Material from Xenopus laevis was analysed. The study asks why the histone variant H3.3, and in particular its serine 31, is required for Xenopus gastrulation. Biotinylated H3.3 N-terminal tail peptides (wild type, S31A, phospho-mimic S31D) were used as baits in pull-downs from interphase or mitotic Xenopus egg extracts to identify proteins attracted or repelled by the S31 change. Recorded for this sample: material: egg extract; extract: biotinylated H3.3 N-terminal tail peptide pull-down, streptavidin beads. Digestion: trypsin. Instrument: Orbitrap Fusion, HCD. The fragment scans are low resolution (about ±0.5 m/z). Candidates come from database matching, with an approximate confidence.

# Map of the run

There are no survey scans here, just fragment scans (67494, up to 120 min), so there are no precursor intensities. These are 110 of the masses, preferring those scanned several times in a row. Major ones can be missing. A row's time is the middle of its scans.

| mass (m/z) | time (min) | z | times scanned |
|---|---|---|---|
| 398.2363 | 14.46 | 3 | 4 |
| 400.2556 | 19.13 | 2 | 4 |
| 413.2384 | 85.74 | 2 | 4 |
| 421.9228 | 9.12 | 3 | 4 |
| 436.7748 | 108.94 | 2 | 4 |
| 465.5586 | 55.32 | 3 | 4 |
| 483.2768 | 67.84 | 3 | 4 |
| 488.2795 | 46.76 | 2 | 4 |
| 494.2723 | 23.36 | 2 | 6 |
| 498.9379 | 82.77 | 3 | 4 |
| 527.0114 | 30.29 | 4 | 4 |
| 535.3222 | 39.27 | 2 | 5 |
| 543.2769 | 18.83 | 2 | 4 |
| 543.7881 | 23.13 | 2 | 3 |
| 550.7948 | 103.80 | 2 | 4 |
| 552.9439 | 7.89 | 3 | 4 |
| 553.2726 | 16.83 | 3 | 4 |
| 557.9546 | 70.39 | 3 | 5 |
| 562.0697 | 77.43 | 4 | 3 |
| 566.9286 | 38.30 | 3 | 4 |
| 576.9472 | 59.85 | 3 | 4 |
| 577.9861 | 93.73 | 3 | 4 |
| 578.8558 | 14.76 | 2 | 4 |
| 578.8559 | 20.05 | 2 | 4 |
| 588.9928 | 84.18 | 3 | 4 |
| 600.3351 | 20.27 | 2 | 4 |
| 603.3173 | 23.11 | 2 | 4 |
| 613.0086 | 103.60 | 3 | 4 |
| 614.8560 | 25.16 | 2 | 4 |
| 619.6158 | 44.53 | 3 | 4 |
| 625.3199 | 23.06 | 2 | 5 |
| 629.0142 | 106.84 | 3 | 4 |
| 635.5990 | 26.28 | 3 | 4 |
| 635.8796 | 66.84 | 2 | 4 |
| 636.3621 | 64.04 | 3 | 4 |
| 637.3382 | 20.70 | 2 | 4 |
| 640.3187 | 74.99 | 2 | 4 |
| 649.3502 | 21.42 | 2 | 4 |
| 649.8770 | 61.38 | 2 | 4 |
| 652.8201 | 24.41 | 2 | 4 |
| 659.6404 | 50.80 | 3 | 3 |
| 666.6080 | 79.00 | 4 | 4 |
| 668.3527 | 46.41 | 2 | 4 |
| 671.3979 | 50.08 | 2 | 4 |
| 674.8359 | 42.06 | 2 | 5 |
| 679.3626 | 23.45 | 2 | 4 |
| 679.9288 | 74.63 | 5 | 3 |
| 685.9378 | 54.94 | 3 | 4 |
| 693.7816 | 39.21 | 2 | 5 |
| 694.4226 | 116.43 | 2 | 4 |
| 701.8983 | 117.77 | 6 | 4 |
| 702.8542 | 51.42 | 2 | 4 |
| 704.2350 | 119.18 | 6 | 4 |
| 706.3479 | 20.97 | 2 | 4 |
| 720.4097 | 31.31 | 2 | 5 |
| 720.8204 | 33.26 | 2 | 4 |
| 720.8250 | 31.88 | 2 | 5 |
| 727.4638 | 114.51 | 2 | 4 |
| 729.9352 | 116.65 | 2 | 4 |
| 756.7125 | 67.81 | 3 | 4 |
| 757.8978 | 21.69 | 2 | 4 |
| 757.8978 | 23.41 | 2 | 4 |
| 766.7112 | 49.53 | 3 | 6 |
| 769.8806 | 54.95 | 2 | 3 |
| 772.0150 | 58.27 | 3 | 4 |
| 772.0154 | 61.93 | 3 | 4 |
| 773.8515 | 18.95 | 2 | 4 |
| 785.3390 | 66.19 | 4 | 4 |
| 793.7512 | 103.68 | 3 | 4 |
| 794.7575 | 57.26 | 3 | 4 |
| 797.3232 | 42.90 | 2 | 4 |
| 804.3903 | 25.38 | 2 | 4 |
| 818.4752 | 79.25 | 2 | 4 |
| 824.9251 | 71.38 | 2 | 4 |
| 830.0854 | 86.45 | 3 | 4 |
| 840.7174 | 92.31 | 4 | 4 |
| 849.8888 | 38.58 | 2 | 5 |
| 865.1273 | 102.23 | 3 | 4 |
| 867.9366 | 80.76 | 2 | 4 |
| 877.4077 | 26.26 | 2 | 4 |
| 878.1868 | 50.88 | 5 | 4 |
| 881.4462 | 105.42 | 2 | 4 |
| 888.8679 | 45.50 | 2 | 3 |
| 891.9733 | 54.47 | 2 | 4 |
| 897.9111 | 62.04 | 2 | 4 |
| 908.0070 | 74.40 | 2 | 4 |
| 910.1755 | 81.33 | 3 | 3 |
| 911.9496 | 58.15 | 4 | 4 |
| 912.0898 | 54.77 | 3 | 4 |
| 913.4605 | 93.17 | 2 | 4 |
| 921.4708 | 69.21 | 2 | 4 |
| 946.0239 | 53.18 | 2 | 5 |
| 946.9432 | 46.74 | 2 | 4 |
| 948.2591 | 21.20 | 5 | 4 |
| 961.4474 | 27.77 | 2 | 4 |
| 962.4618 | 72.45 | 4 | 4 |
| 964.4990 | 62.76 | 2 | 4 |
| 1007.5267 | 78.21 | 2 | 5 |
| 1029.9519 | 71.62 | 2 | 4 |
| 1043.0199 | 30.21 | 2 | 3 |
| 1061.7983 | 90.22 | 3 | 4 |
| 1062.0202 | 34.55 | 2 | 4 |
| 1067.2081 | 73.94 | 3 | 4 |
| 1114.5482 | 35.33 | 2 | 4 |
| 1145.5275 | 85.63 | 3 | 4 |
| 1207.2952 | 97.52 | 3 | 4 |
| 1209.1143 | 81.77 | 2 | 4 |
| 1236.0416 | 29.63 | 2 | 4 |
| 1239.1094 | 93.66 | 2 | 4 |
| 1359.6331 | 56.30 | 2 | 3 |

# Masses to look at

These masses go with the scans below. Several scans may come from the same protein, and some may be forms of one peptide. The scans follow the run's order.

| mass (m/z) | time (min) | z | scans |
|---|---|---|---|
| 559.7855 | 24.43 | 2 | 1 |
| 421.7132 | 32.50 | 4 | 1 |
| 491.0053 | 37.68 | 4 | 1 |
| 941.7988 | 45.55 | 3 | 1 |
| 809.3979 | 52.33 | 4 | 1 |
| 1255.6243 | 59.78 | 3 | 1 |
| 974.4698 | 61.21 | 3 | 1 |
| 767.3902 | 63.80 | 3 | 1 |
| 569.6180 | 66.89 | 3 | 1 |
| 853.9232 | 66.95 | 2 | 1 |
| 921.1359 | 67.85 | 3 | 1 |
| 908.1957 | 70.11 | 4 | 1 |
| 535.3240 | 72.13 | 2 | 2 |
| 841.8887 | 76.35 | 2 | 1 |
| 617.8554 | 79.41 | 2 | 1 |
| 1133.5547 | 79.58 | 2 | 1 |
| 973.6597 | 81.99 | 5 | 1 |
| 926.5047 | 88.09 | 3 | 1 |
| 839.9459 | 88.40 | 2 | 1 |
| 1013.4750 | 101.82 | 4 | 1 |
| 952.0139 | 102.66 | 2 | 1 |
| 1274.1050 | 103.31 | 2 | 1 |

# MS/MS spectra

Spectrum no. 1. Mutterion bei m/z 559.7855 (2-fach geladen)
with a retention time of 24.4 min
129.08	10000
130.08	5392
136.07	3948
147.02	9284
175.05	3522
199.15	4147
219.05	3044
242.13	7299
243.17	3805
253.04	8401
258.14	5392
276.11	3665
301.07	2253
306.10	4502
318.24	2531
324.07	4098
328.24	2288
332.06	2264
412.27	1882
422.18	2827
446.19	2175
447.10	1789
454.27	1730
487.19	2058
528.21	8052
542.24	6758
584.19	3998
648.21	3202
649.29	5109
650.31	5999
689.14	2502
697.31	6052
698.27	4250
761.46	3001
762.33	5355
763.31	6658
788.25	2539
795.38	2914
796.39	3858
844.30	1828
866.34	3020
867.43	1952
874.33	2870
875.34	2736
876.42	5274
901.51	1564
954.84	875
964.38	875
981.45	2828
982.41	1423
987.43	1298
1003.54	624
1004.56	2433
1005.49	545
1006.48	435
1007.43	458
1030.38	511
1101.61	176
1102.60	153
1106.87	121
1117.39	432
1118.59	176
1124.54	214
Fragment ions: 129.08 is y(1)-H2O+ | 147.02 is y(1)+ | 253.04 is b(2)+ | 697.31 is b(6)+ | 306.10 is b(3)-H2O+ | 324.07 is b(3)+ | 584.19 is b(5)+ | 136.07 is Imm-Y | 866.34 is y(7)+ | 795.38 is y(6)+ | 981.45 is y(8)+ | 422.18 is y(3)+ | 867.43 is y(7)+ M+1 | 844.30 is b(7)+ | 982.41 is y(8)+ M+1 | 964.38 is y(8)-NH3+
Assignment: HDAPYLFQK [0.99]
Protein: N-acetylaspartylglutamate synthase (rimklb.S, A0A1L8FDU1)

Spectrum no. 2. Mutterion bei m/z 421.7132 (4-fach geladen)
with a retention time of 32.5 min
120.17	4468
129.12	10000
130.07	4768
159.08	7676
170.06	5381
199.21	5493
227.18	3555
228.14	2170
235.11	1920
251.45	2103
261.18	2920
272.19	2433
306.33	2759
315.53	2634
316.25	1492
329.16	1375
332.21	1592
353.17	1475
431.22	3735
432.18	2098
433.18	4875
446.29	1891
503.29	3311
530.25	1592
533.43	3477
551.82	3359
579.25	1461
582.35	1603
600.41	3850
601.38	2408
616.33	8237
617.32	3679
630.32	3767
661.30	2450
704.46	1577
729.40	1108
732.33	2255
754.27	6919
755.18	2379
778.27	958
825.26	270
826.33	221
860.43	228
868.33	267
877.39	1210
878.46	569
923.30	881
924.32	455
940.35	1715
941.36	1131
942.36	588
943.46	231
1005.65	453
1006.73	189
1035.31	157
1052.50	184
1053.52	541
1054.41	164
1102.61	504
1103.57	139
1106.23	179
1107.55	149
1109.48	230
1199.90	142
Fragment ions: 616.33 is b(10)++ | 120.17 is Imm-F | 227.18 is y(3)++ | 551.82 is b(9)++ | 306.33 is y(2)+ | 582.35 is y(4)+ | 778.27 is y(12)++ | 1102.61 is b(9)+ | 1103.57 is b(9)+ M+1
Assignment: QQRAKLTFEEM(+15.99)MR [0.60]; else QQRAKLTFEEMM(+15.99)R [0.35]
The peaks do not settle the modification site.
Protein: LOC432090 protein (snx14.L, Q4V829)

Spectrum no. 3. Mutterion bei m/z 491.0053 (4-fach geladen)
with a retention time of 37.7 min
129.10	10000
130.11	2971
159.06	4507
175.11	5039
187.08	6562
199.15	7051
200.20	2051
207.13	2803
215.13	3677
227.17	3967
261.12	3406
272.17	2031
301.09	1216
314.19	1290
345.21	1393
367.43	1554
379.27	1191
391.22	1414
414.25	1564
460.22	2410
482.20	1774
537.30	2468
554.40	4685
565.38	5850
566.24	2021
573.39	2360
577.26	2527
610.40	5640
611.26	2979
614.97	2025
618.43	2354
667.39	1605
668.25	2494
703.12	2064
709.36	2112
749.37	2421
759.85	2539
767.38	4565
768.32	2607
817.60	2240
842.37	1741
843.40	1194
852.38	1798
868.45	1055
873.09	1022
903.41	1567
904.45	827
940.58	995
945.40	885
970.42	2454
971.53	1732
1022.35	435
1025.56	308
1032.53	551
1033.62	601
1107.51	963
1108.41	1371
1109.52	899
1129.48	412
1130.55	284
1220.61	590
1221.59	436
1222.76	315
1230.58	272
Fragment ions: 199.15 is a(2)+ | 610.40 is b(6)-H2O+ or y(9)++ | 175.11 is y(1)+ | 554.40 is y(8)++ | 159.06 is Imm-W | 227.17 is b(2)+ | 759.85 is y(12)++ | 577.26 is y(4)+ | 970.42 is y(7)+ | 817.60 is y(13)++ | 703.12 is y(11)++ | 842.37 is y(6)+ | 971.53 is y(7)+ M+1 | 667.39 is y(10)++ | 391.22 is y(3)+ | 843.40 is y(6)+ M+1 | 1107.51 is y(8)+ | 1220.61 is y(9)+ | 1221.59 is y(9)+ M+1 | 1230.58 is b(11)-NH3+
Assignment: ILTDNALLHQQHWSER [0.99]
Protein: Mannosyl-oligosaccharide glucosidase (mogs.L, B1WBB6)

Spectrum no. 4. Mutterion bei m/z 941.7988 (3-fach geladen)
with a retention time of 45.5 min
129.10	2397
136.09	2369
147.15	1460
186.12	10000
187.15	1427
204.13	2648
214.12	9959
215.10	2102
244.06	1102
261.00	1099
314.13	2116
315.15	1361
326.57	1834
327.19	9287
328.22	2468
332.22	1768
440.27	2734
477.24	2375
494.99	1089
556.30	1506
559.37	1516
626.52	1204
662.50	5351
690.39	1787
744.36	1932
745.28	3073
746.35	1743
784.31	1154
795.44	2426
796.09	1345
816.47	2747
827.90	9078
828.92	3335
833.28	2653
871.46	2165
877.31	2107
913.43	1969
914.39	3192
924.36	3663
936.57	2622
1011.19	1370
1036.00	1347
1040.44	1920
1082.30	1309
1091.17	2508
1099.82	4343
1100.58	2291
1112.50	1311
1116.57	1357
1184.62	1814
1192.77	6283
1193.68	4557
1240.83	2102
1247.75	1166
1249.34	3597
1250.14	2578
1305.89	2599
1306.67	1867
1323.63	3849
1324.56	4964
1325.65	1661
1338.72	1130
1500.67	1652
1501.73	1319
Fragment ions: 186.12 is a(2)+ or y(2)-H2O+ | 214.12 is b(2)+ | 327.19 is b(3)+ | 1192.77 is y(22)++ | 662.50 is y(13)++ | 1099.82 is y(21)++ | 1323.63 is y(13)+ | 1249.34 is y(23)++ | 745.28 is y(7)+ | 816.47 is y(8)+ | 440.27 is b(4)+ | 833.28 is y(23)+++ | 204.13 is y(2)+ | 1305.89 is y(24)++ | 795.44 is y(22)+++ | 129.10 is y(1)-H2O+ | 477.24 is y(9)++ | 136.09 is Imm-Y | 314.13 is y(3)-H2O+ | 744.36 is y(14)++ | 1040.44 is y(10)+ or b(19)++ | 332.22 is y(3)+ | 746.35 is y(7)+ M+1 | 1500.67 is b(13)+ | 559.37 is y(5)+ | 556.30 is y(11)++ | 147.15 is y(1)+ | 1501.73 is b(13)+ M+1
Assignment: NVIIWGNHSSTQYPDASHASVNLQGK [0.99]
Protein: Malate dehydrogenase (mdh1.L, A0A8J0QHL7)

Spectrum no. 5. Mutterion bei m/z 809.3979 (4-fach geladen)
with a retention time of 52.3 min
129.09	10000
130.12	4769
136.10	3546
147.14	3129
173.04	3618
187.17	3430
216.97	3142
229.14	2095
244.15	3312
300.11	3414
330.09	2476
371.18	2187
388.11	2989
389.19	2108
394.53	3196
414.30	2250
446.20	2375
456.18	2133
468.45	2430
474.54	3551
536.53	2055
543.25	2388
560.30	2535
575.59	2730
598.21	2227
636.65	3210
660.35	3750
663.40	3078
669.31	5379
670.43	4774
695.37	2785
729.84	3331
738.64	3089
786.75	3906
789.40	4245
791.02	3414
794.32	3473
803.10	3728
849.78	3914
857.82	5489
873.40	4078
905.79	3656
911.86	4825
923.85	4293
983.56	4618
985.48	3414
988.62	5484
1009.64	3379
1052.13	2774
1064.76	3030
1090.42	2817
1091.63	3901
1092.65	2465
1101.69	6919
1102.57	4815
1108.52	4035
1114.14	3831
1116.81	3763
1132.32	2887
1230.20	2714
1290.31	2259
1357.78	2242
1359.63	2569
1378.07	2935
Fragment ions: 129.09 is y(1)-H2O+ | 1101.69 is y(19)++ | 857.82 is y(15)++ | 988.62 is y(9)+ | 873.40 is y(24)+++ | 849.78 is y(23)+++ | 173.04 is b(2)+ | 136.10 is Imm-Y | 147.14 is y(1)+ | 388.11 is y(4)+ | 1230.20 is y(22)++ | 1359.63 is b(25)++ | 1357.78 is y(25)-H2O++ | 371.18 is b(4)-H2O+ or y(4)-NH3+
Assignment: ATDTLDASGTVTEEKPYDHITKDDLEGALK as its M+1 isotope [0.90]
Protein: Pseudouridylate synthase TRUB1 (trub1.L, A0A8J1L990)

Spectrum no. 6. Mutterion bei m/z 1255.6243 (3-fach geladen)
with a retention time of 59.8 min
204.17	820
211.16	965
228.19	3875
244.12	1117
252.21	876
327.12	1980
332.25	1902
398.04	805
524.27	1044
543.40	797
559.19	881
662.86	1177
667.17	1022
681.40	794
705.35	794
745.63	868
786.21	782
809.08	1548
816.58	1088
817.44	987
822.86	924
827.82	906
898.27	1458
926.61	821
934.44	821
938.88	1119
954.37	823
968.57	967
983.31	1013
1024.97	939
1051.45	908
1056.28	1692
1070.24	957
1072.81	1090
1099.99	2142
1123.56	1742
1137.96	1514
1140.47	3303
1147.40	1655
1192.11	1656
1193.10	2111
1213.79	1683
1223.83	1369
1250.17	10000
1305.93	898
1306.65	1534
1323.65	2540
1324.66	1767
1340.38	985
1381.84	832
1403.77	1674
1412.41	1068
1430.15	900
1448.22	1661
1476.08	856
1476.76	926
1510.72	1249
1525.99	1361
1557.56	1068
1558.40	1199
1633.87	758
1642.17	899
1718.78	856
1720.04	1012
Against scan 4, this peptide measures about 941.48 Da heavier. Shared peaks include scan 4's y(2)+, y(3)+, y(5)+, y(7)+, y(8)+, y(13)+, y(21)++ and y(24)++. Shifted by that mass, divided by the ion's charge: that scan's b(4)+ to 1381.84 (b(13)+ here), y(23)++ to 1720.04 (y(32)++ here).
Fragment ions: 228.19 is b(2)+ | 1140.47 is b(21)++ | 1323.65 is y(13)+ | 1099.99 is y(21)++ | 327.12 is b(3)+ | 332.25 is y(3)+ | 1324.66 is y(13)+ M+1 | 1123.56 is y(31)+++ | 1056.28 is b(10)+ or y(29)+++ | 1306.65 is y(13)-NH3+ | 1525.99 is y(28)++ | 1510.72 is b(28)++ | 938.88 is b(17)++ | 816.58 is y(8)+ | 1412.41 is y(26)++ | 1720.04 is y(32)++ | 211.16 is b(2)-NH3+ | 1305.93 is y(24)++ | 559.19 is y(5)+ | 745.63 is y(7)+ | 1476.08 is y(27)++ | 1381.84 is b(13)+ | 204.17 is y(2)+ | 398.04 is b(4)+ | 786.21 is a(8)+
Assignment: LNVASDDVKNVIIWGNHSSTQYPDASHASVNLQGK [0.99]
Protein: Malate dehydrogenase (mdh1.L, A0A8J0QHL7)

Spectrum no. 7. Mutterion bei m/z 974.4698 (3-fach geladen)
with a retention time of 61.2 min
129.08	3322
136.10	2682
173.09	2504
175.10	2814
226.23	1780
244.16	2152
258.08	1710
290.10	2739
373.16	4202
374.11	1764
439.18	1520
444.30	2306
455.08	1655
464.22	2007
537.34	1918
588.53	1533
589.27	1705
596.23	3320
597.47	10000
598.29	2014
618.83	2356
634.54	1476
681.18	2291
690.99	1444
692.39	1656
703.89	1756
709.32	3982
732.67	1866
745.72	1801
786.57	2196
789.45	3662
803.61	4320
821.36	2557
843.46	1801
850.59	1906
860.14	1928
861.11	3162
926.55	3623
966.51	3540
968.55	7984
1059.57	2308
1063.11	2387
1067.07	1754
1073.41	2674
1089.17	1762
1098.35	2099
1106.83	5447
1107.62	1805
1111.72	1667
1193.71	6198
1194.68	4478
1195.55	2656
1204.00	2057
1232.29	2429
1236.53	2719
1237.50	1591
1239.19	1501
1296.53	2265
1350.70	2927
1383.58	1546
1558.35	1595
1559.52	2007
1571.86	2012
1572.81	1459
Fragment ions: 597.47 is y(11)++ | 1193.71 is y(11)+ | 1106.83 is y(20)++ | 1194.68 is y(11)+ M+1 | 373.16 is y(3)+ | 709.32 is b(8)+ | 789.45 is y(7)+ | 926.55 is y(8)+ | 596.23 is b(7)+ | 175.10 is y(1)+ | 1236.53 is b(12)+ | 136.10 is Imm-Y | 1073.41 is b(11)+ | 173.09 is a(2)+ | 1063.11 is y(19)++ | 618.83 is b(12)++ | 1296.53 is y(12)+ | 786.57 is y(15)++ | 1571.86 is y(15)+ | 537.34 is b(11)++ | 258.08 is b(3)+ | 589.27 is y(5)+ | 692.39 is y(13)++ | 1237.50 is b(12)+ M+1 | 1383.58 is y(13)+ | 1572.81 is y(15)+ M+1
Assignment: AEGGGSHISYNYLSTSCPGLHTVTDVVR as its M+1 isotope [0.99]
Protein: Mannosyl-oligosaccharide glucosidase (mogs.L, B1WBB6)

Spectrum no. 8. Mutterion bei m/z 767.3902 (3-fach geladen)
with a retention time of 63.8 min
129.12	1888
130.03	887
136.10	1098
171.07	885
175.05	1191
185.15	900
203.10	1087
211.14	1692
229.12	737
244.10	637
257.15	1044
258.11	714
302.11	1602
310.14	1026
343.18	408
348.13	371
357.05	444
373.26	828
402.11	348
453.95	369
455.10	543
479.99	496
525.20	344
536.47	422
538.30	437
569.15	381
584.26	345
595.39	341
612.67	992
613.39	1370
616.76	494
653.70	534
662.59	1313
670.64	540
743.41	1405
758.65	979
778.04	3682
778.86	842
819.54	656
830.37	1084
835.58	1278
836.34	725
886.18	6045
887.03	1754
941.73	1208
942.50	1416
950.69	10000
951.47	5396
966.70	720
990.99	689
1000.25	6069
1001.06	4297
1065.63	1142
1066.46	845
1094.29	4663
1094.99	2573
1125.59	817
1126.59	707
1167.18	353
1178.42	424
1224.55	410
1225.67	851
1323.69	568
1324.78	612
Fragment ions: 950.69 is y(16)++ | 1000.25 is y(17)++ | 886.18 is y(15)++ | 1094.29 is y(19)++ | 778.04 is y(13)++ | 302.11 is b(3)+ | 743.41 is y(6)+ | 835.58 is y(14)++ | 175.05 is y(1)+ | 1065.63 is y(18)++ | 612.67 is y(10)++ | 171.07 is b(2)+ | 373.26 is a(4)+ | 990.99 is y(17)-H2O++ | 670.64 is y(11)++ | 616.76 is b(11)++ | 1224.55 is y(10)+
Assignment: LGMVETDSQDRPLDEVQVLR [0.99]
Protein: Peptidyl-prolyl cis-trans isomerase (LOC398596, Q7ZZW0)

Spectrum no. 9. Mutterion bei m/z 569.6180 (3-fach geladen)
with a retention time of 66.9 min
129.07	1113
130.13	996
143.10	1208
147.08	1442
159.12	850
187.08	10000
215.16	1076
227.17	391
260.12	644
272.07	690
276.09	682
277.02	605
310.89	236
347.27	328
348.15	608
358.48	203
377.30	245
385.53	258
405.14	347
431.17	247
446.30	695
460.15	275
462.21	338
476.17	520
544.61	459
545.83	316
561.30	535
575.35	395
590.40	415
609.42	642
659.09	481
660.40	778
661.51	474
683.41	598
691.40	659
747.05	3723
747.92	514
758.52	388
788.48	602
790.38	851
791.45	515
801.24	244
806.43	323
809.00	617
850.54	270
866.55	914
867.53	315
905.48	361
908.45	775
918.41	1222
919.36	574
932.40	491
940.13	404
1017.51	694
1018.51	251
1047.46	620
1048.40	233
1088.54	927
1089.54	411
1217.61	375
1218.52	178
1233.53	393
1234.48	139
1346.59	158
Fragment ions: 187.08 is a(2)+ | 747.05 is y(13)++ | 147.08 is y(1)+ | 918.41 is y(7)+ | 129.07 is y(1)-H2O+ | 215.16 is b(2)+ | 1088.54 is y(9)+ | 790.38 is y(6)+ | 159.12 is Imm-W | 446.30 is y(3)+ | 1017.51 is y(8)+ | 272.07 is b(3)+ | 260.12 is y(2)+ | 609.42 is y(10)++ | 919.36 is y(7)+ M+1 | 561.30 is y(4)+ | 791.45 is y(6)+ M+1 | 1089.54 is y(9)+ M+1 | 1217.61 is y(10)+ | 462.21 is a(5)+ | 1018.51 is y(8)+ M+1 | 1218.52 is y(10)+ M+1
Assignment: DVGAFEAVKNDDWLK [0.99]
Protein: Malate dehydrogenase (mdh1.L, A0A8J0QHL7)

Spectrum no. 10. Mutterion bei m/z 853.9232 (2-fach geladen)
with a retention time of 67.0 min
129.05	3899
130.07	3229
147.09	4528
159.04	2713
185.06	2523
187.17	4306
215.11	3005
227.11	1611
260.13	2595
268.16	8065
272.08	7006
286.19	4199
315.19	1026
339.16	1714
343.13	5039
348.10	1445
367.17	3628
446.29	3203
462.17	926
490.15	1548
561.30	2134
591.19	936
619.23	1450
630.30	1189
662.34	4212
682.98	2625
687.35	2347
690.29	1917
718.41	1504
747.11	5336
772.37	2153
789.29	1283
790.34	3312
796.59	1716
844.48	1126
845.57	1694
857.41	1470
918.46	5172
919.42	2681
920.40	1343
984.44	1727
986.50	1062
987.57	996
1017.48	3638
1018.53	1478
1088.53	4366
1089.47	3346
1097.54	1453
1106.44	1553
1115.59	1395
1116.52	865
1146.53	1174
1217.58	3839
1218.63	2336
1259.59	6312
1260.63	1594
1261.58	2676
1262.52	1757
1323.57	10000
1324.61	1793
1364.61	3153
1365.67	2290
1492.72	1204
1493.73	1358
Same neutral mass as scan 9, at another charge and at about the same time. Recurring here: scan 9's y(3)+, y(4)+, y(6)+, y(7)+, y(8)+, y(9)+, y(10)+ and y(13)++.
Fragment ions: 272.08 is b(3)+ | 747.11 is y(13)++ | 918.46 is y(7)+ | 343.13 is b(4)+ | 147.09 is y(1)+ | 1088.53 is y(9)+ | 187.17 is a(2)+ | 129.05 is y(1)-H2O+ | 1217.58 is y(10)+ | 1017.48 is y(8)+ | 1089.47 is y(9)+ M+1 | 790.34 is y(6)+ | 446.29 is y(3)+ | 1364.61 is y(11)+ | 215.11 is b(2)+ | 159.04 is Imm-W | 919.42 is y(7)+ M+1 | 1261.58 is b(12)+ | 682.98 is y(11)++ | 260.13 is y(2)+ | 1218.63 is y(10)+ M+1 | 1365.67 is y(11)+ M+1 | 561.30 is y(4)+ | 690.29 is b(7)+ | 1262.52 is b(12)+ M+1 | 796.59 is y(14)++ | 490.15 is b(5)+ | 718.41 is y(12)++ | 1018.53 is y(8)+ M+1 | 619.23 is b(6)+ | 1493.73 is y(13)+ M+1 | 789.29 is b(8)+ | 1492.72 is y(13)+ | 1146.53 is b(11)+ | 315.19 is a(4)+ | 591.19 is a(6)+ | 462.17 is a(5)+
Assignment: DVGAFEAVKNDDWLK [0.99]
Protein: Malate dehydrogenase (mdh1.L, A0A8J0QHL7)

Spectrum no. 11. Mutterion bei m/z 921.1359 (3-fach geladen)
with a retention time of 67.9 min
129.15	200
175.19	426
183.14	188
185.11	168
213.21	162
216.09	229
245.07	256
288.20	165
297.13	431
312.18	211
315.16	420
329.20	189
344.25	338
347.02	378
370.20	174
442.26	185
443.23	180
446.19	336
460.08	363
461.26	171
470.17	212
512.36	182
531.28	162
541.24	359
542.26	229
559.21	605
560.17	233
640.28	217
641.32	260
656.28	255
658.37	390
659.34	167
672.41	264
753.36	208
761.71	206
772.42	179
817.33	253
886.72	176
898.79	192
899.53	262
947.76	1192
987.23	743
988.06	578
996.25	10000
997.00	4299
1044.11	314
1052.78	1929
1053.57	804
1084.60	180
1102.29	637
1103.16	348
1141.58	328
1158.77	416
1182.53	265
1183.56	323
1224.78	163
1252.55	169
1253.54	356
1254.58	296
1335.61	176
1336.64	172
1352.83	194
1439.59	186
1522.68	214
Fragment ions: 996.25 is y(18)++ | 1052.78 is y(19)++ | 947.76 is y(17)++ | 1102.29 is y(20)++ | 559.21 is b(5)+ | 297.13 is b(3)-H2O+ | 175.19 is y(1)+ | 315.16 is b(3)+ | 1158.77 is y(21)++ | 658.37 is b(6)+ | 541.24 is b(5)-H2O+ | 446.19 is b(4)+ | 1141.58 is y(10)+ | 560.17 is b(5)+ M+1 | 312.18 is y(2)+ | 1084.60 is y(9)+ | 772.42 is y(6)+ | 1335.61 is y(12)+ | 1336.64 is y(12)+ M+1 | 659.34 is b(6)+ M+1
Assignment: VSQMLVLPPFQGEGHGAQLMETVHR [0.99]
Protein: Histone acetyltransferase type B catalytic subunit (hat1.S, A0A8J1M0E1)

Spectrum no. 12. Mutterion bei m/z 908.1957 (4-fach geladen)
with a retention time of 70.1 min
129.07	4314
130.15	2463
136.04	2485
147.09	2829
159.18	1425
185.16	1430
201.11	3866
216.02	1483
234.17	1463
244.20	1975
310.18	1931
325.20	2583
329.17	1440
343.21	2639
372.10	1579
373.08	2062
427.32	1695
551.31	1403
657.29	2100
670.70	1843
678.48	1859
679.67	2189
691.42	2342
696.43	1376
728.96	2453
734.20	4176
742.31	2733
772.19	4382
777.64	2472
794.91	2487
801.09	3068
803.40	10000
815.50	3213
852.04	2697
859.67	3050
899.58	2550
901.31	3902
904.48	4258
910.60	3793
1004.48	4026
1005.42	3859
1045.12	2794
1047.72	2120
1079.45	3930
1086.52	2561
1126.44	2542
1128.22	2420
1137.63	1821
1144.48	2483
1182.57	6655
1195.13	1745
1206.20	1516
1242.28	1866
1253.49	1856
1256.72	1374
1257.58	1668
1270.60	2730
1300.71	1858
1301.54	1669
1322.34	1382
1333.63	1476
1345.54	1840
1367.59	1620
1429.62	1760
Fragment ions: 129.07 is y(1)-H2O+ | 904.48 is y(23)+++ | 734.20 is b(19)+++ | 1004.48 is y(26)+++ | 201.11 is a(2)+ | 910.60 is b(16)++ | 815.50 is y(6)+ | 801.09 is b(21)+++ | 147.09 is y(1)+ | 852.04 is b(15)-H2O++ | 343.21 is b(3)+ | 325.20 is b(3)-H2O+ | 136.04 is Imm-Y | 728.96 is b(13)++ | 691.42 is b(18)+++ | 310.18 is y(2)+ | 678.48 is b(12)++ | 1300.71 is y(11)+ | 1137.63 is y(19)++ | 1429.62 is y(12)+ | 1301.54 is y(11)+ M+1 | 1206.20 is y(20)++ | 551.31 is y(4)+ | 696.43 is y(5)-H2O+
Assignment: EVNFKPFGSIVHTYTVHNEEAGEDITYQIYK as its M+1 isotope [0.99]
Protein: Histone acetyltransferase type B catalytic subunit (hat1.S, A0A8J1M0E1)

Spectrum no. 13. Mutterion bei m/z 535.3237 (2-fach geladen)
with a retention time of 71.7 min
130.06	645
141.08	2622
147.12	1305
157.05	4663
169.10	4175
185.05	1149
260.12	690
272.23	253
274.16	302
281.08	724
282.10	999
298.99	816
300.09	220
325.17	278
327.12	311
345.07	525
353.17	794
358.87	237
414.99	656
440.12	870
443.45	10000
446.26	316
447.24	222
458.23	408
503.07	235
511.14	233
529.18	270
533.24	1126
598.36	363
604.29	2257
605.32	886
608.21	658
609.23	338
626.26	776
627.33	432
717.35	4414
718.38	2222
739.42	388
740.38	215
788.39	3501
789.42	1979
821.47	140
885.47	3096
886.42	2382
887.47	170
Fragment ions: 443.45 is y(8)++ | 157.05 is a(2)+ | 717.35 is y(6)+ | 788.39 is y(7)+ | 885.47 is y(8)+ | 604.29 is y(5)+ | 718.38 is y(6)+ M+1 | 789.42 is y(7)+ M+1 | 147.12 is y(1)+ | 185.05 is b(2)+ | 533.24 is y(4)+ | 282.10 is b(3)+ | 605.32 is y(5)+ M+1 | 353.17 is b(4)+ | 260.12 is y(2)+ | 130.06 is y(1)-NH3+ | 446.26 is y(3)+ | 325.17 is a(4)+
Assignment: AIPAIASWIK [0.99]
Protein: glutathione transferase (hpgds.L, Q6PA42)

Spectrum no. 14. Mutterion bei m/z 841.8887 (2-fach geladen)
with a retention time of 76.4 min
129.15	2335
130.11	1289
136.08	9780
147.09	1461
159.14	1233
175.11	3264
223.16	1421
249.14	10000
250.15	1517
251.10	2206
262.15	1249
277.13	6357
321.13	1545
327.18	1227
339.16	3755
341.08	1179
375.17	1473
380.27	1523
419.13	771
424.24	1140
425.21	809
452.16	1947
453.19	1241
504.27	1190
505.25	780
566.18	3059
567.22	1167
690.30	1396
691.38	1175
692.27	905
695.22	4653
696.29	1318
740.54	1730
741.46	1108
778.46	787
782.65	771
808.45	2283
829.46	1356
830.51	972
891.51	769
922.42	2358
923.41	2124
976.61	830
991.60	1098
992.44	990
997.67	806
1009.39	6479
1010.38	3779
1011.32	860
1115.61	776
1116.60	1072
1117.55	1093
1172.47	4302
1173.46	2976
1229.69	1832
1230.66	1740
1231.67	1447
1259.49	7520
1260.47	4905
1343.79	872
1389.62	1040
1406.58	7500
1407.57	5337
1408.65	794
Fragment ions: 249.14 is a(2)+ | 136.08 is Imm-Y | 1259.49 is y(10)+ | 1406.58 is y(11)+ | 1009.39 is y(8)+ | 277.13 is b(2)+ | 1407.57 is y(11)+ M+1 | 1260.47 is y(10)+ M+1 | 695.22 is y(5)+ | 1172.47 is y(9)+ | 1010.38 is y(8)+ M+1 | 175.11 is y(1)+ | 566.18 is y(4)+ | 1173.46 is y(9)+ M+1 | 922.42 is y(7)+ | 808.45 is y(6)+ | 696.29 is y(5)+ M+1 | 567.22 is y(4)+ M+1 | 424.24 is b(3)+ | 1117.55 is b(9)+ | 1389.62 is y(11)-NH3+ | 419.13 is y(3)+
Assignment: YLFSYSNIEFEDR [0.99]
Protein: glutathione transferase (hpgds.L, Q6PA42)

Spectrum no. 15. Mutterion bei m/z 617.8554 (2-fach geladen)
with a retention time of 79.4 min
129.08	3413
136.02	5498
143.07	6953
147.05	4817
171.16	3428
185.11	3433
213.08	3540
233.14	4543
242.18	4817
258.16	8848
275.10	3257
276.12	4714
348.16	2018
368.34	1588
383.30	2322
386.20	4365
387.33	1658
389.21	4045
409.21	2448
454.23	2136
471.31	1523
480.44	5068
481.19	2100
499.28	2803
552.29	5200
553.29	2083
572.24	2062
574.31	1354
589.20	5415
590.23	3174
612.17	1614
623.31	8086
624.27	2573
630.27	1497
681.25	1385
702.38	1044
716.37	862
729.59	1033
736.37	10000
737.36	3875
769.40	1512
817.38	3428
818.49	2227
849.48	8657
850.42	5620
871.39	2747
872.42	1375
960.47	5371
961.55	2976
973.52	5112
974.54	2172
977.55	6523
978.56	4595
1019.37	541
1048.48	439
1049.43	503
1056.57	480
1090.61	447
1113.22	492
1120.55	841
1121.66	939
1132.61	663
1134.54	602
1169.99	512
Fragment ions: 736.37 is y(6)+ | 258.16 is b(3)+ | 849.48 is y(7)+ | 623.31 is y(5)+ | 977.55 is y(8)+ | 850.42 is y(7)+ M+1 | 136.02 is Imm-Y | 552.29 is y(4)+ | 147.05 is y(1)+ | 276.12 is y(2)+ | 978.56 is y(8)+ M+1 | 386.20 is b(4)+ | 389.21 is y(3)+ | 737.36 is y(6)+ M+1 | 129.08 is y(1)-H2O+ | 499.28 is b(5)+ | 624.27 is y(5)+ M+1 | 553.29 is y(4)+ M+1 | 471.31 is a(5)+ | 574.31 is y(10)++ | 1090.61 is y(9)+
Assignment: SGIQLLAYLEK [0.99]
Protein: glutathione transferase (hpgds.L, Q6PA42)

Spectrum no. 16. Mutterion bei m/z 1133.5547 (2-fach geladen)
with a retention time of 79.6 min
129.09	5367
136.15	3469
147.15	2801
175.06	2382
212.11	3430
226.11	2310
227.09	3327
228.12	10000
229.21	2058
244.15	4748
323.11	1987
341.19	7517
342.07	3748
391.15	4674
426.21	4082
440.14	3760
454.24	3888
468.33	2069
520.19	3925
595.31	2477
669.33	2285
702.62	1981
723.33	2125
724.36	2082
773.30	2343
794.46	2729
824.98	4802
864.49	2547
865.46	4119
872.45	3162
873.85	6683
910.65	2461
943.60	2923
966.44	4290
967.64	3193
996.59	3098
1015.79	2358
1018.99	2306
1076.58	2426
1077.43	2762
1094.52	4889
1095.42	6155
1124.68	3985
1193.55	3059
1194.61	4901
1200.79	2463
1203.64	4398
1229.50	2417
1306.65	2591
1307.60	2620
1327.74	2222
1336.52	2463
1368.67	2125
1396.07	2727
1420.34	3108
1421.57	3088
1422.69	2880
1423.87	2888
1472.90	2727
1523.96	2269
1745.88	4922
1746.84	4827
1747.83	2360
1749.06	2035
Fragment ions: 228.12 is b(2)+ | 873.85 is y(16)++ | 129.09 is y(1)-H2O+ | 1745.88 is y(16)+ | 1094.52 is y(10)+ | 1746.84 is y(16)+ M+1 | 824.98 is y(15)++ | 391.15 is b(3)+ | 966.44 is y(9)+ | 865.46 is y(8)+ | 520.19 is b(4)+ | 136.15 is Imm-Y | 1193.55 is y(11)+ | 147.15 is y(1)+ | 1077.43 is y(10)-NH3+ | 794.46 is y(7)+ | 1307.60 is y(12)+ M+1 | 1306.65 is y(12)+ | 864.49 is y(16)-H2O++ | 1076.58 is y(19)++ or y(10)-H2O+ | 723.33 is y(6)+
Assignment: LNYEPNIDLVQTAATSMQEK as its M+1 isotope [0.80]; else LNYEPN(+0.98)IDLVQTAATSMQEK [0.05]
Protein: Reticulon (XELAEV_18026089mg, A0A974HII8)

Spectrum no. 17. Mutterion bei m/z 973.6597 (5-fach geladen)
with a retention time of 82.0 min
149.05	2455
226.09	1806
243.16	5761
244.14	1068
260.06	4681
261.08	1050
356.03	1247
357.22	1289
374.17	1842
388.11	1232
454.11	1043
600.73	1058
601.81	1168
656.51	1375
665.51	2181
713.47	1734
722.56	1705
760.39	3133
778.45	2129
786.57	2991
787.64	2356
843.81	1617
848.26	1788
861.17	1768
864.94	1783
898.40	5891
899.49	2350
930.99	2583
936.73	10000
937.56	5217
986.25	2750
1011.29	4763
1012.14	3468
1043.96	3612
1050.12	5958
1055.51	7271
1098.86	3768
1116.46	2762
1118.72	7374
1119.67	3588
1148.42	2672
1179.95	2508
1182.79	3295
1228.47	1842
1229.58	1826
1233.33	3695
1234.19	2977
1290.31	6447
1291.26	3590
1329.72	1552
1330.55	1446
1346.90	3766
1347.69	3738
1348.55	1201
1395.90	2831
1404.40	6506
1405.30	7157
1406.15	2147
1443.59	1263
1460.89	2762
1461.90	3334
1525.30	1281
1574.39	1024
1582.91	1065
Fragment ions: 936.73 is y(22)+++ | 1118.72 is y(17)++ | 1404.40 is y(22)++ | 1290.31 is y(20)++ | 1050.12 is y(16)++ | 898.40 is y(21)+++ | 260.06 is b(2)+ | 1098.86 is y(26)+++ | 1346.90 is y(21)++ | 1233.33 is y(19)++ | 1182.79 is y(18)++ | 760.39 is b(6)+ | 786.57 is b(13)++ | 1460.89 is y(23)++ | 665.51 is b(11)++ | 1228.47 is b(10)+ | 864.94 is y(13)++ | 722.56 is b(12)++ | 1329.72 is b(11)+ | 1330.55 is b(11)+ M+1 | 1443.59 is b(12)+ | 388.11 is b(3)+
Assignment: MQQCLRPEELTNQMNQIDLNTQHEQLEESYQQLVEEYRR [0.90]
Protein: Histone acetyltransferase type B catalytic subunit (hat1.S, A0A8J1M0E1)

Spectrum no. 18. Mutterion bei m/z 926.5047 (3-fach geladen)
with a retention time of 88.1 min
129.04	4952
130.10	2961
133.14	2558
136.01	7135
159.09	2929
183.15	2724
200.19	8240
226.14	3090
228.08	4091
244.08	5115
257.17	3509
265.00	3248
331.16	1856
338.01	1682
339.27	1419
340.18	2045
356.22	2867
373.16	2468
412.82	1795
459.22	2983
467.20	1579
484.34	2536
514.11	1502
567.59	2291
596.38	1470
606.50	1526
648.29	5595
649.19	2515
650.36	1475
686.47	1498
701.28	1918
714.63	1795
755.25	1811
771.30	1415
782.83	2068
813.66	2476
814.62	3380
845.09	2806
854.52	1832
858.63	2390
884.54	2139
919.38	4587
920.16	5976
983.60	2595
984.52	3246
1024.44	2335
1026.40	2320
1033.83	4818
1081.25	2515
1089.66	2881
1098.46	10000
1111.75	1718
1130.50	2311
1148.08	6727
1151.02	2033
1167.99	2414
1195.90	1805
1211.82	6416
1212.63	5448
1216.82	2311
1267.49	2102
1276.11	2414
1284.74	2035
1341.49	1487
Fragment ions: 1098.46 is y(19)++ | 200.19 is a(2)+ | 1148.08 is y(20)++ | 1211.82 is y(21)++ | 648.29 is y(5)+ | 129.04 is y(1)-H2O+ | 1033.83 is y(18)++ | 919.38 is y(16)++ | 228.08 is b(2)+ | 814.62 is y(14)++ | 984.52 is y(17)++ | 356.22 is b(3)+ | 484.34 is b(4)+ | 649.19 is y(5)+ M+1 | 1276.11 is y(22)++ | 701.28 is y(6)-H2O+ | 467.20 is b(4)-NH3+
Assignment: NIQQVEVEPLPRPVLQAFAPQFEK [0.90]
Protein: SWI/SNF-related matrix-associated actin-dependent regulator of chromatin subfamily A-like protein 1 (smarcal1, Q498E7)

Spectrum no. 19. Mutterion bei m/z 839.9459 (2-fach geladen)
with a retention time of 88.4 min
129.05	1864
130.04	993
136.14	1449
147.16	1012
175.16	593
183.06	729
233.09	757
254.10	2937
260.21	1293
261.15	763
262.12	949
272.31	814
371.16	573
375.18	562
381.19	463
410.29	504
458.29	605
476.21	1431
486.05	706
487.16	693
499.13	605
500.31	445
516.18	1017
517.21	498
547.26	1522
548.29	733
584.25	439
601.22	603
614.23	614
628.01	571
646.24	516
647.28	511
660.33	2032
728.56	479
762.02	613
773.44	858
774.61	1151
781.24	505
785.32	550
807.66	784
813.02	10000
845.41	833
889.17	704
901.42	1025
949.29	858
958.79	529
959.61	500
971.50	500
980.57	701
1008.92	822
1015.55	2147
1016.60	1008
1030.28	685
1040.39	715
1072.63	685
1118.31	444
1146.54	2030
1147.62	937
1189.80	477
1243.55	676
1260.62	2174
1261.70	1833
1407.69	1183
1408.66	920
Fragment ions: 254.10 is b(3)-H2O+ | 1260.62 is y(11)+ | 1015.55 is y(9)+ | 660.33 is y(6)+ | 1146.54 is y(10)+ | 129.05 is y(1)-H2O+ | 1261.70 is y(11)+ M+1 | 547.26 is y(5)+ | 476.21 is y(4)+ | 260.21 is y(2)+ | 1407.69 is y(12)+ | 901.42 is y(8)+ | 516.18 is b(5)-NH3+ | 147.16 is y(1)+ | 1016.60 is y(9)+ M+1 | 1147.62 is y(10)+ M+1 | 1408.66 is y(12)+ M+1 | 773.44 is y(7)+ | 272.31 is b(3)+ | 548.29 is y(5)+ M+1 | 1243.55 is y(11)-NH3+ | 458.29 is y(4)-H2O+ | 371.16 is y(3)-H2O+ | 646.24 is b(6)-H2O+
Assignment: GTIFNMNQLLASEIK [0.99]
Protein: N-acetylaspartylglutamate synthase (rimklb.S, A0A1L8FDU1)

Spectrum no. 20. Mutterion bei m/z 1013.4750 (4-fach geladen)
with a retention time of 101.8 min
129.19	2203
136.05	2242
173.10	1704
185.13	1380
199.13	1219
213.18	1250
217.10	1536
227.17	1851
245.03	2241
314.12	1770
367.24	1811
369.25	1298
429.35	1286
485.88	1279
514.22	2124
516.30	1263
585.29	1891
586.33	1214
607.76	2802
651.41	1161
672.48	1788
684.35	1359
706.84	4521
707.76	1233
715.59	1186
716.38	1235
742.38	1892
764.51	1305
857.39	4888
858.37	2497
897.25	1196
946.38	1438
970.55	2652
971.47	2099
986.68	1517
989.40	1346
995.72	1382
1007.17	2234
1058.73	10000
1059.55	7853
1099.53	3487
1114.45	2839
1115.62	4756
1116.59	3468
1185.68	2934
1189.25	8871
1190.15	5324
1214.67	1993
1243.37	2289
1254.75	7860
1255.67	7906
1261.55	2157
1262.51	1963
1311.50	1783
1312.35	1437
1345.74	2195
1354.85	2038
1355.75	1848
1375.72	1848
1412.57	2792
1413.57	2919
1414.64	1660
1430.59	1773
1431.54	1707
Fragment ions: 1058.73 is y(18)++ | 1189.25 is y(20)++ | 1254.75 is y(21)++ | 857.39 is b(7)+ | 1115.62 is y(19)++ | 1099.53 is b(9)+ | 1413.57 is b(12)-NH3+ | 1114.45 is y(10)+ | 607.76 is b(10)++ | 1412.57 is b(12)-H2O+ | 970.55 is b(8)+ | 858.37 is b(7)+ M+1 | 136.05 is Imm-Y | 1345.74 is y(23)-H2O++ | 1261.55 is y(11)+ | 514.22 is y(4)+ | 971.47 is b(8)+ M+1 | 1354.85 is y(23)++ | 1214.67 is b(10)+ | 1262.51 is y(11)+ M+1 | 742.38 is b(6)+ | 585.29 is y(5)+ | 367.24 is y(3)+ | 672.48 is b(11)++ | 1311.50 is y(22)++ | 1430.59 is b(12)+ | 1431.54 is b(12)+ M+1 | 1414.64 is b(12)-NH3+ M+1 | 185.13 is a(2)+ or b(3)++ | 684.35 is y(6)+ | 369.25 is b(3)+ | 429.35 is b(7)++ | 485.88 is b(8)++ | 516.30 is b(4)+ | 213.18 is b(2)+
Assignment: LVRFPEDIEDESIMFNPEYSHQIFGDEEVAFGYK [0.99]
Protein: Histone acetyltransferase type B catalytic subunit (hat1.S, A0A8J1M0E1)

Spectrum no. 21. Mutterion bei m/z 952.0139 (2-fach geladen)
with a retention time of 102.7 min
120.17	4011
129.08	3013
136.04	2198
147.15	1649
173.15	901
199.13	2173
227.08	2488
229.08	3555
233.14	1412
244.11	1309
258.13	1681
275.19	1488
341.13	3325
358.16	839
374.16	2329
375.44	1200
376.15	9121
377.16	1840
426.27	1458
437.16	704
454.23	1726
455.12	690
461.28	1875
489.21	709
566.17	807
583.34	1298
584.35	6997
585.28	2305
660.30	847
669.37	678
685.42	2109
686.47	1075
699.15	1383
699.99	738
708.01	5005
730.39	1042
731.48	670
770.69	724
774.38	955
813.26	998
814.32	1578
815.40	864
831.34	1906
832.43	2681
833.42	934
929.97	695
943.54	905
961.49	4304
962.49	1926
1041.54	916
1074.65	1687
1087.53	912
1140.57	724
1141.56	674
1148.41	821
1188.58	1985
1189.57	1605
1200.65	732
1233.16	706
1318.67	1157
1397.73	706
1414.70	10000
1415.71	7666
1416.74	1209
Fragment ions: 1414.70 is y(12)+ | 376.15 is b(3)+ | 1415.71 is y(12)+ M+1 | 584.35 is y(5)+ | 708.01 is y(12)++ | 961.49 is y(8)+ | 120.17 is Imm-F | 229.08 is b(2)+ | 129.08 is y(1)-H2O+ | 832.43 is y(7)+ | 374.16 is y(3)+ | 585.28 is y(5)+ M+1 | 685.42 is y(6)+ | 1188.58 is y(10)+ | 962.49 is y(8)+ M+1 | 461.28 is a(4)+ | 377.16 is b(3)+ M+1 | 1074.65 is y(9)+ | 258.13 is y(2)-NH3+ | 147.15 is y(1)+ | 1189.57 is y(10)+ M+1 | 275.19 is y(2)+ | 686.47 is y(6)+ M+1 | 833.42 is y(7)+ M+1 | 358.16 is b(3)-H2O+ | 1200.65 is b(10)-H2O+ | 489.21 is b(4)+ | 1397.73 is y(12)-NH3+
Assignment: LDFLPENIEFTPIVQK [0.99]
Protein: Reticulon (XELAEV_18026089mg, A0A974HII8)

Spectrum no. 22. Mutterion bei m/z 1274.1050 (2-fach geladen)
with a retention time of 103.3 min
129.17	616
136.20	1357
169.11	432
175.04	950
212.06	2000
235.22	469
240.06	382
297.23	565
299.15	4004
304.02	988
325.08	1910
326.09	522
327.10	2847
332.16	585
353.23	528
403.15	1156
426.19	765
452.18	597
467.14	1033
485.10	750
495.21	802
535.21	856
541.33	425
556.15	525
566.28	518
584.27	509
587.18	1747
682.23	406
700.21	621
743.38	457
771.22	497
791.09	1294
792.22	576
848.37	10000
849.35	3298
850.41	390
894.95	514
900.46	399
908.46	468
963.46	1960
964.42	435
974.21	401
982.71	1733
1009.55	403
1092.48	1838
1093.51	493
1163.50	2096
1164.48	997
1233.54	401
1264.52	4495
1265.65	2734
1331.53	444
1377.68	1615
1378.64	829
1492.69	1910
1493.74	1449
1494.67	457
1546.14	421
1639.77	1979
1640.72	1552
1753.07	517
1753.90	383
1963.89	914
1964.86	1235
Fragment ions: 848.37 is y(7)+ | 1264.52 is y(11)+ | 299.15 is a(2)+ | 849.35 is y(7)+ M+1 | 327.10 is b(2)+ | 1163.50 is y(10)+ | 1639.77 is y(14)+ | 963.46 is y(8)+ | 1492.69 is y(13)+ | 1092.48 is y(9)+ | 982.71 is y(17)++ | 1377.68 is y(12)+ | 1640.72 is y(14)+ M+1 | 1493.74 is y(13)+ M+1 | 1964.86 is y(17)+ M+1 | 403.15 is y(3)-H2O+ | 1164.48 is y(10)+ M+1 | 175.04 is y(1)+ | 1963.89 is y(17)+ | 535.21 is y(4)+ | 1378.64 is y(12)+ M+1 | 495.21 is b(4)-H2O+ | 426.19 is b(3)+ | 485.10 is a(4)+ | 556.15 is a(5)+ | 566.28 is b(5)-H2O+ | 584.27 is b(5)+ | 1093.51 is y(9)+ M+1 | 908.46 is b(8)+ | 964.42 is y(8)+ M+1
Assignment: YYVSAPNIFDITAEDPSENFVR [0.99]
Protein: Histone acetyltransferase type B catalytic subunit (hat1.S, A0A8J1M0E1)

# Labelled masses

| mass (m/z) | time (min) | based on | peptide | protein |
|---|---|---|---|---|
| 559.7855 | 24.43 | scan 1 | HDAPYLFQK | rimklb.S |
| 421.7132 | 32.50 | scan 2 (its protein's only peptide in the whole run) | QQRAKLTFEEM(+15.99)MR (site uncertain) | snx14.L (rests on one peptide) |
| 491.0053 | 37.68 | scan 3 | ILTDNALLHQQHWSER | mogs.L |
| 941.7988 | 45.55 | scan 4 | NVIIWGNHSSTQYPDASHASVNLQGK | mdh1.L |
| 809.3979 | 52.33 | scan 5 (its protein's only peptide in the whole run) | ATDTLDASGTVTEEKPYDHITKDDLEGALK as its M+1 isotope | trub1.L (rests on one peptide) |
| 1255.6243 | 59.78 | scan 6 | LNVASDDVKNVIIWGNHSSTQYPDASHASVNLQGK | mdh1.L |
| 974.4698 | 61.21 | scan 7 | AEGGGSHISYNYLSTSCPGLHTVTDVVR as its M+1 isotope | mogs.L |
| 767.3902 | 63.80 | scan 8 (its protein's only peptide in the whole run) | LGMVETDSQDRPLDEVQVLR | Peptidyl-prolyl cis-trans isomerase (Q7ZZW0) (rests on one peptide) |
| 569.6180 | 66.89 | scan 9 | DVGAFEAVKNDDWLK | mdh1.L |
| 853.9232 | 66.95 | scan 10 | DVGAFEAVKNDDWLK | mdh1.L |
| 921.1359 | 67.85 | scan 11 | VSQMLVLPPFQGEGHGAQLMETVHR | hat1.S |
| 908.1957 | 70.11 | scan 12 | EVNFKPFGSIVHTYTVHNEEAGEDITYQIYK as its M+1 isotope | hat1.S |
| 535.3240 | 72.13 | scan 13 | AIPAIASWIK | hpgds.L |
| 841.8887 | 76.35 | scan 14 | YLFSYSNIEFEDR | hpgds.L |
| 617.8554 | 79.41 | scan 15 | SGIQLLAYLEK | hpgds.L |
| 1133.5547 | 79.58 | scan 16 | LNYEPNIDLVQTAATSMQEK as its M+1 isotope (modification uncertain) | Reticulon (A0A974HII8) |
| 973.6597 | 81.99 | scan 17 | MQQCLRPEELTNQMNQIDLNTQHEQLEESYQQLVEEYRR | hat1.S |
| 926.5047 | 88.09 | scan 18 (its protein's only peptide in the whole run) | NIQQVEVEPLPRPVLQAFAPQFEK | smarcal1 (rests on one peptide) |
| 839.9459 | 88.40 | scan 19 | GTIFNMNQLLASEIK | rimklb.S |
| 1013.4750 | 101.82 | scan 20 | LVRFPEDIEDESIMFNPEYSHQIFGDEEVAFGYK | hat1.S |
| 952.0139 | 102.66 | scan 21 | LDFLPENIEFTPIVQK | Reticulon (A0A974HII8) |
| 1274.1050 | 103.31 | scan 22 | YYVSAPNIFDITAEDPSENFVR | hat1.S |

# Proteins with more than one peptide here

- Scans 1 and 19: 2 peptides of N-acetylaspartylglutamate synthase (rimklb.S, A0A1L8FDU1). These scans cover residues 185-193 and 379-393 of its 397 residues.
- Scans 3 and 7: 2 peptides of Mannosyl-oligosaccharide glucosidase (mogs.L, B1WBB6). These scans cover residues 233-260 and 610-625 of its 826 residues.
- Scans 4, 6, 9 and 10: 3 peptides of Malate dehydrogenase (mdh1.L, A0A8J0QHL7). These scans cover residues 171-220 of its 353 residues.
- Scans 11, 12, 17, 20 and 22: 5 peptides of Histone acetyltransferase type B catalytic subunit (hat1.S, A0A8J1M0E1). These scans cover residues 85-118, 181-211, 286-332 and 421-459 of its 467 residues.
- Scans 13, 14 and 15: 3 peptides of glutathione transferase (hpgds.L, Q6PA42). These scans cover residues 20-32, 118-128 and 178-187 of its 194 residues.
- Scans 16 and 21: 2 peptides of Reticulon (XELAEV_18026089mg, A0A974HII8). These scans cover residues 442-461 and 756-771 of its 1024 residues.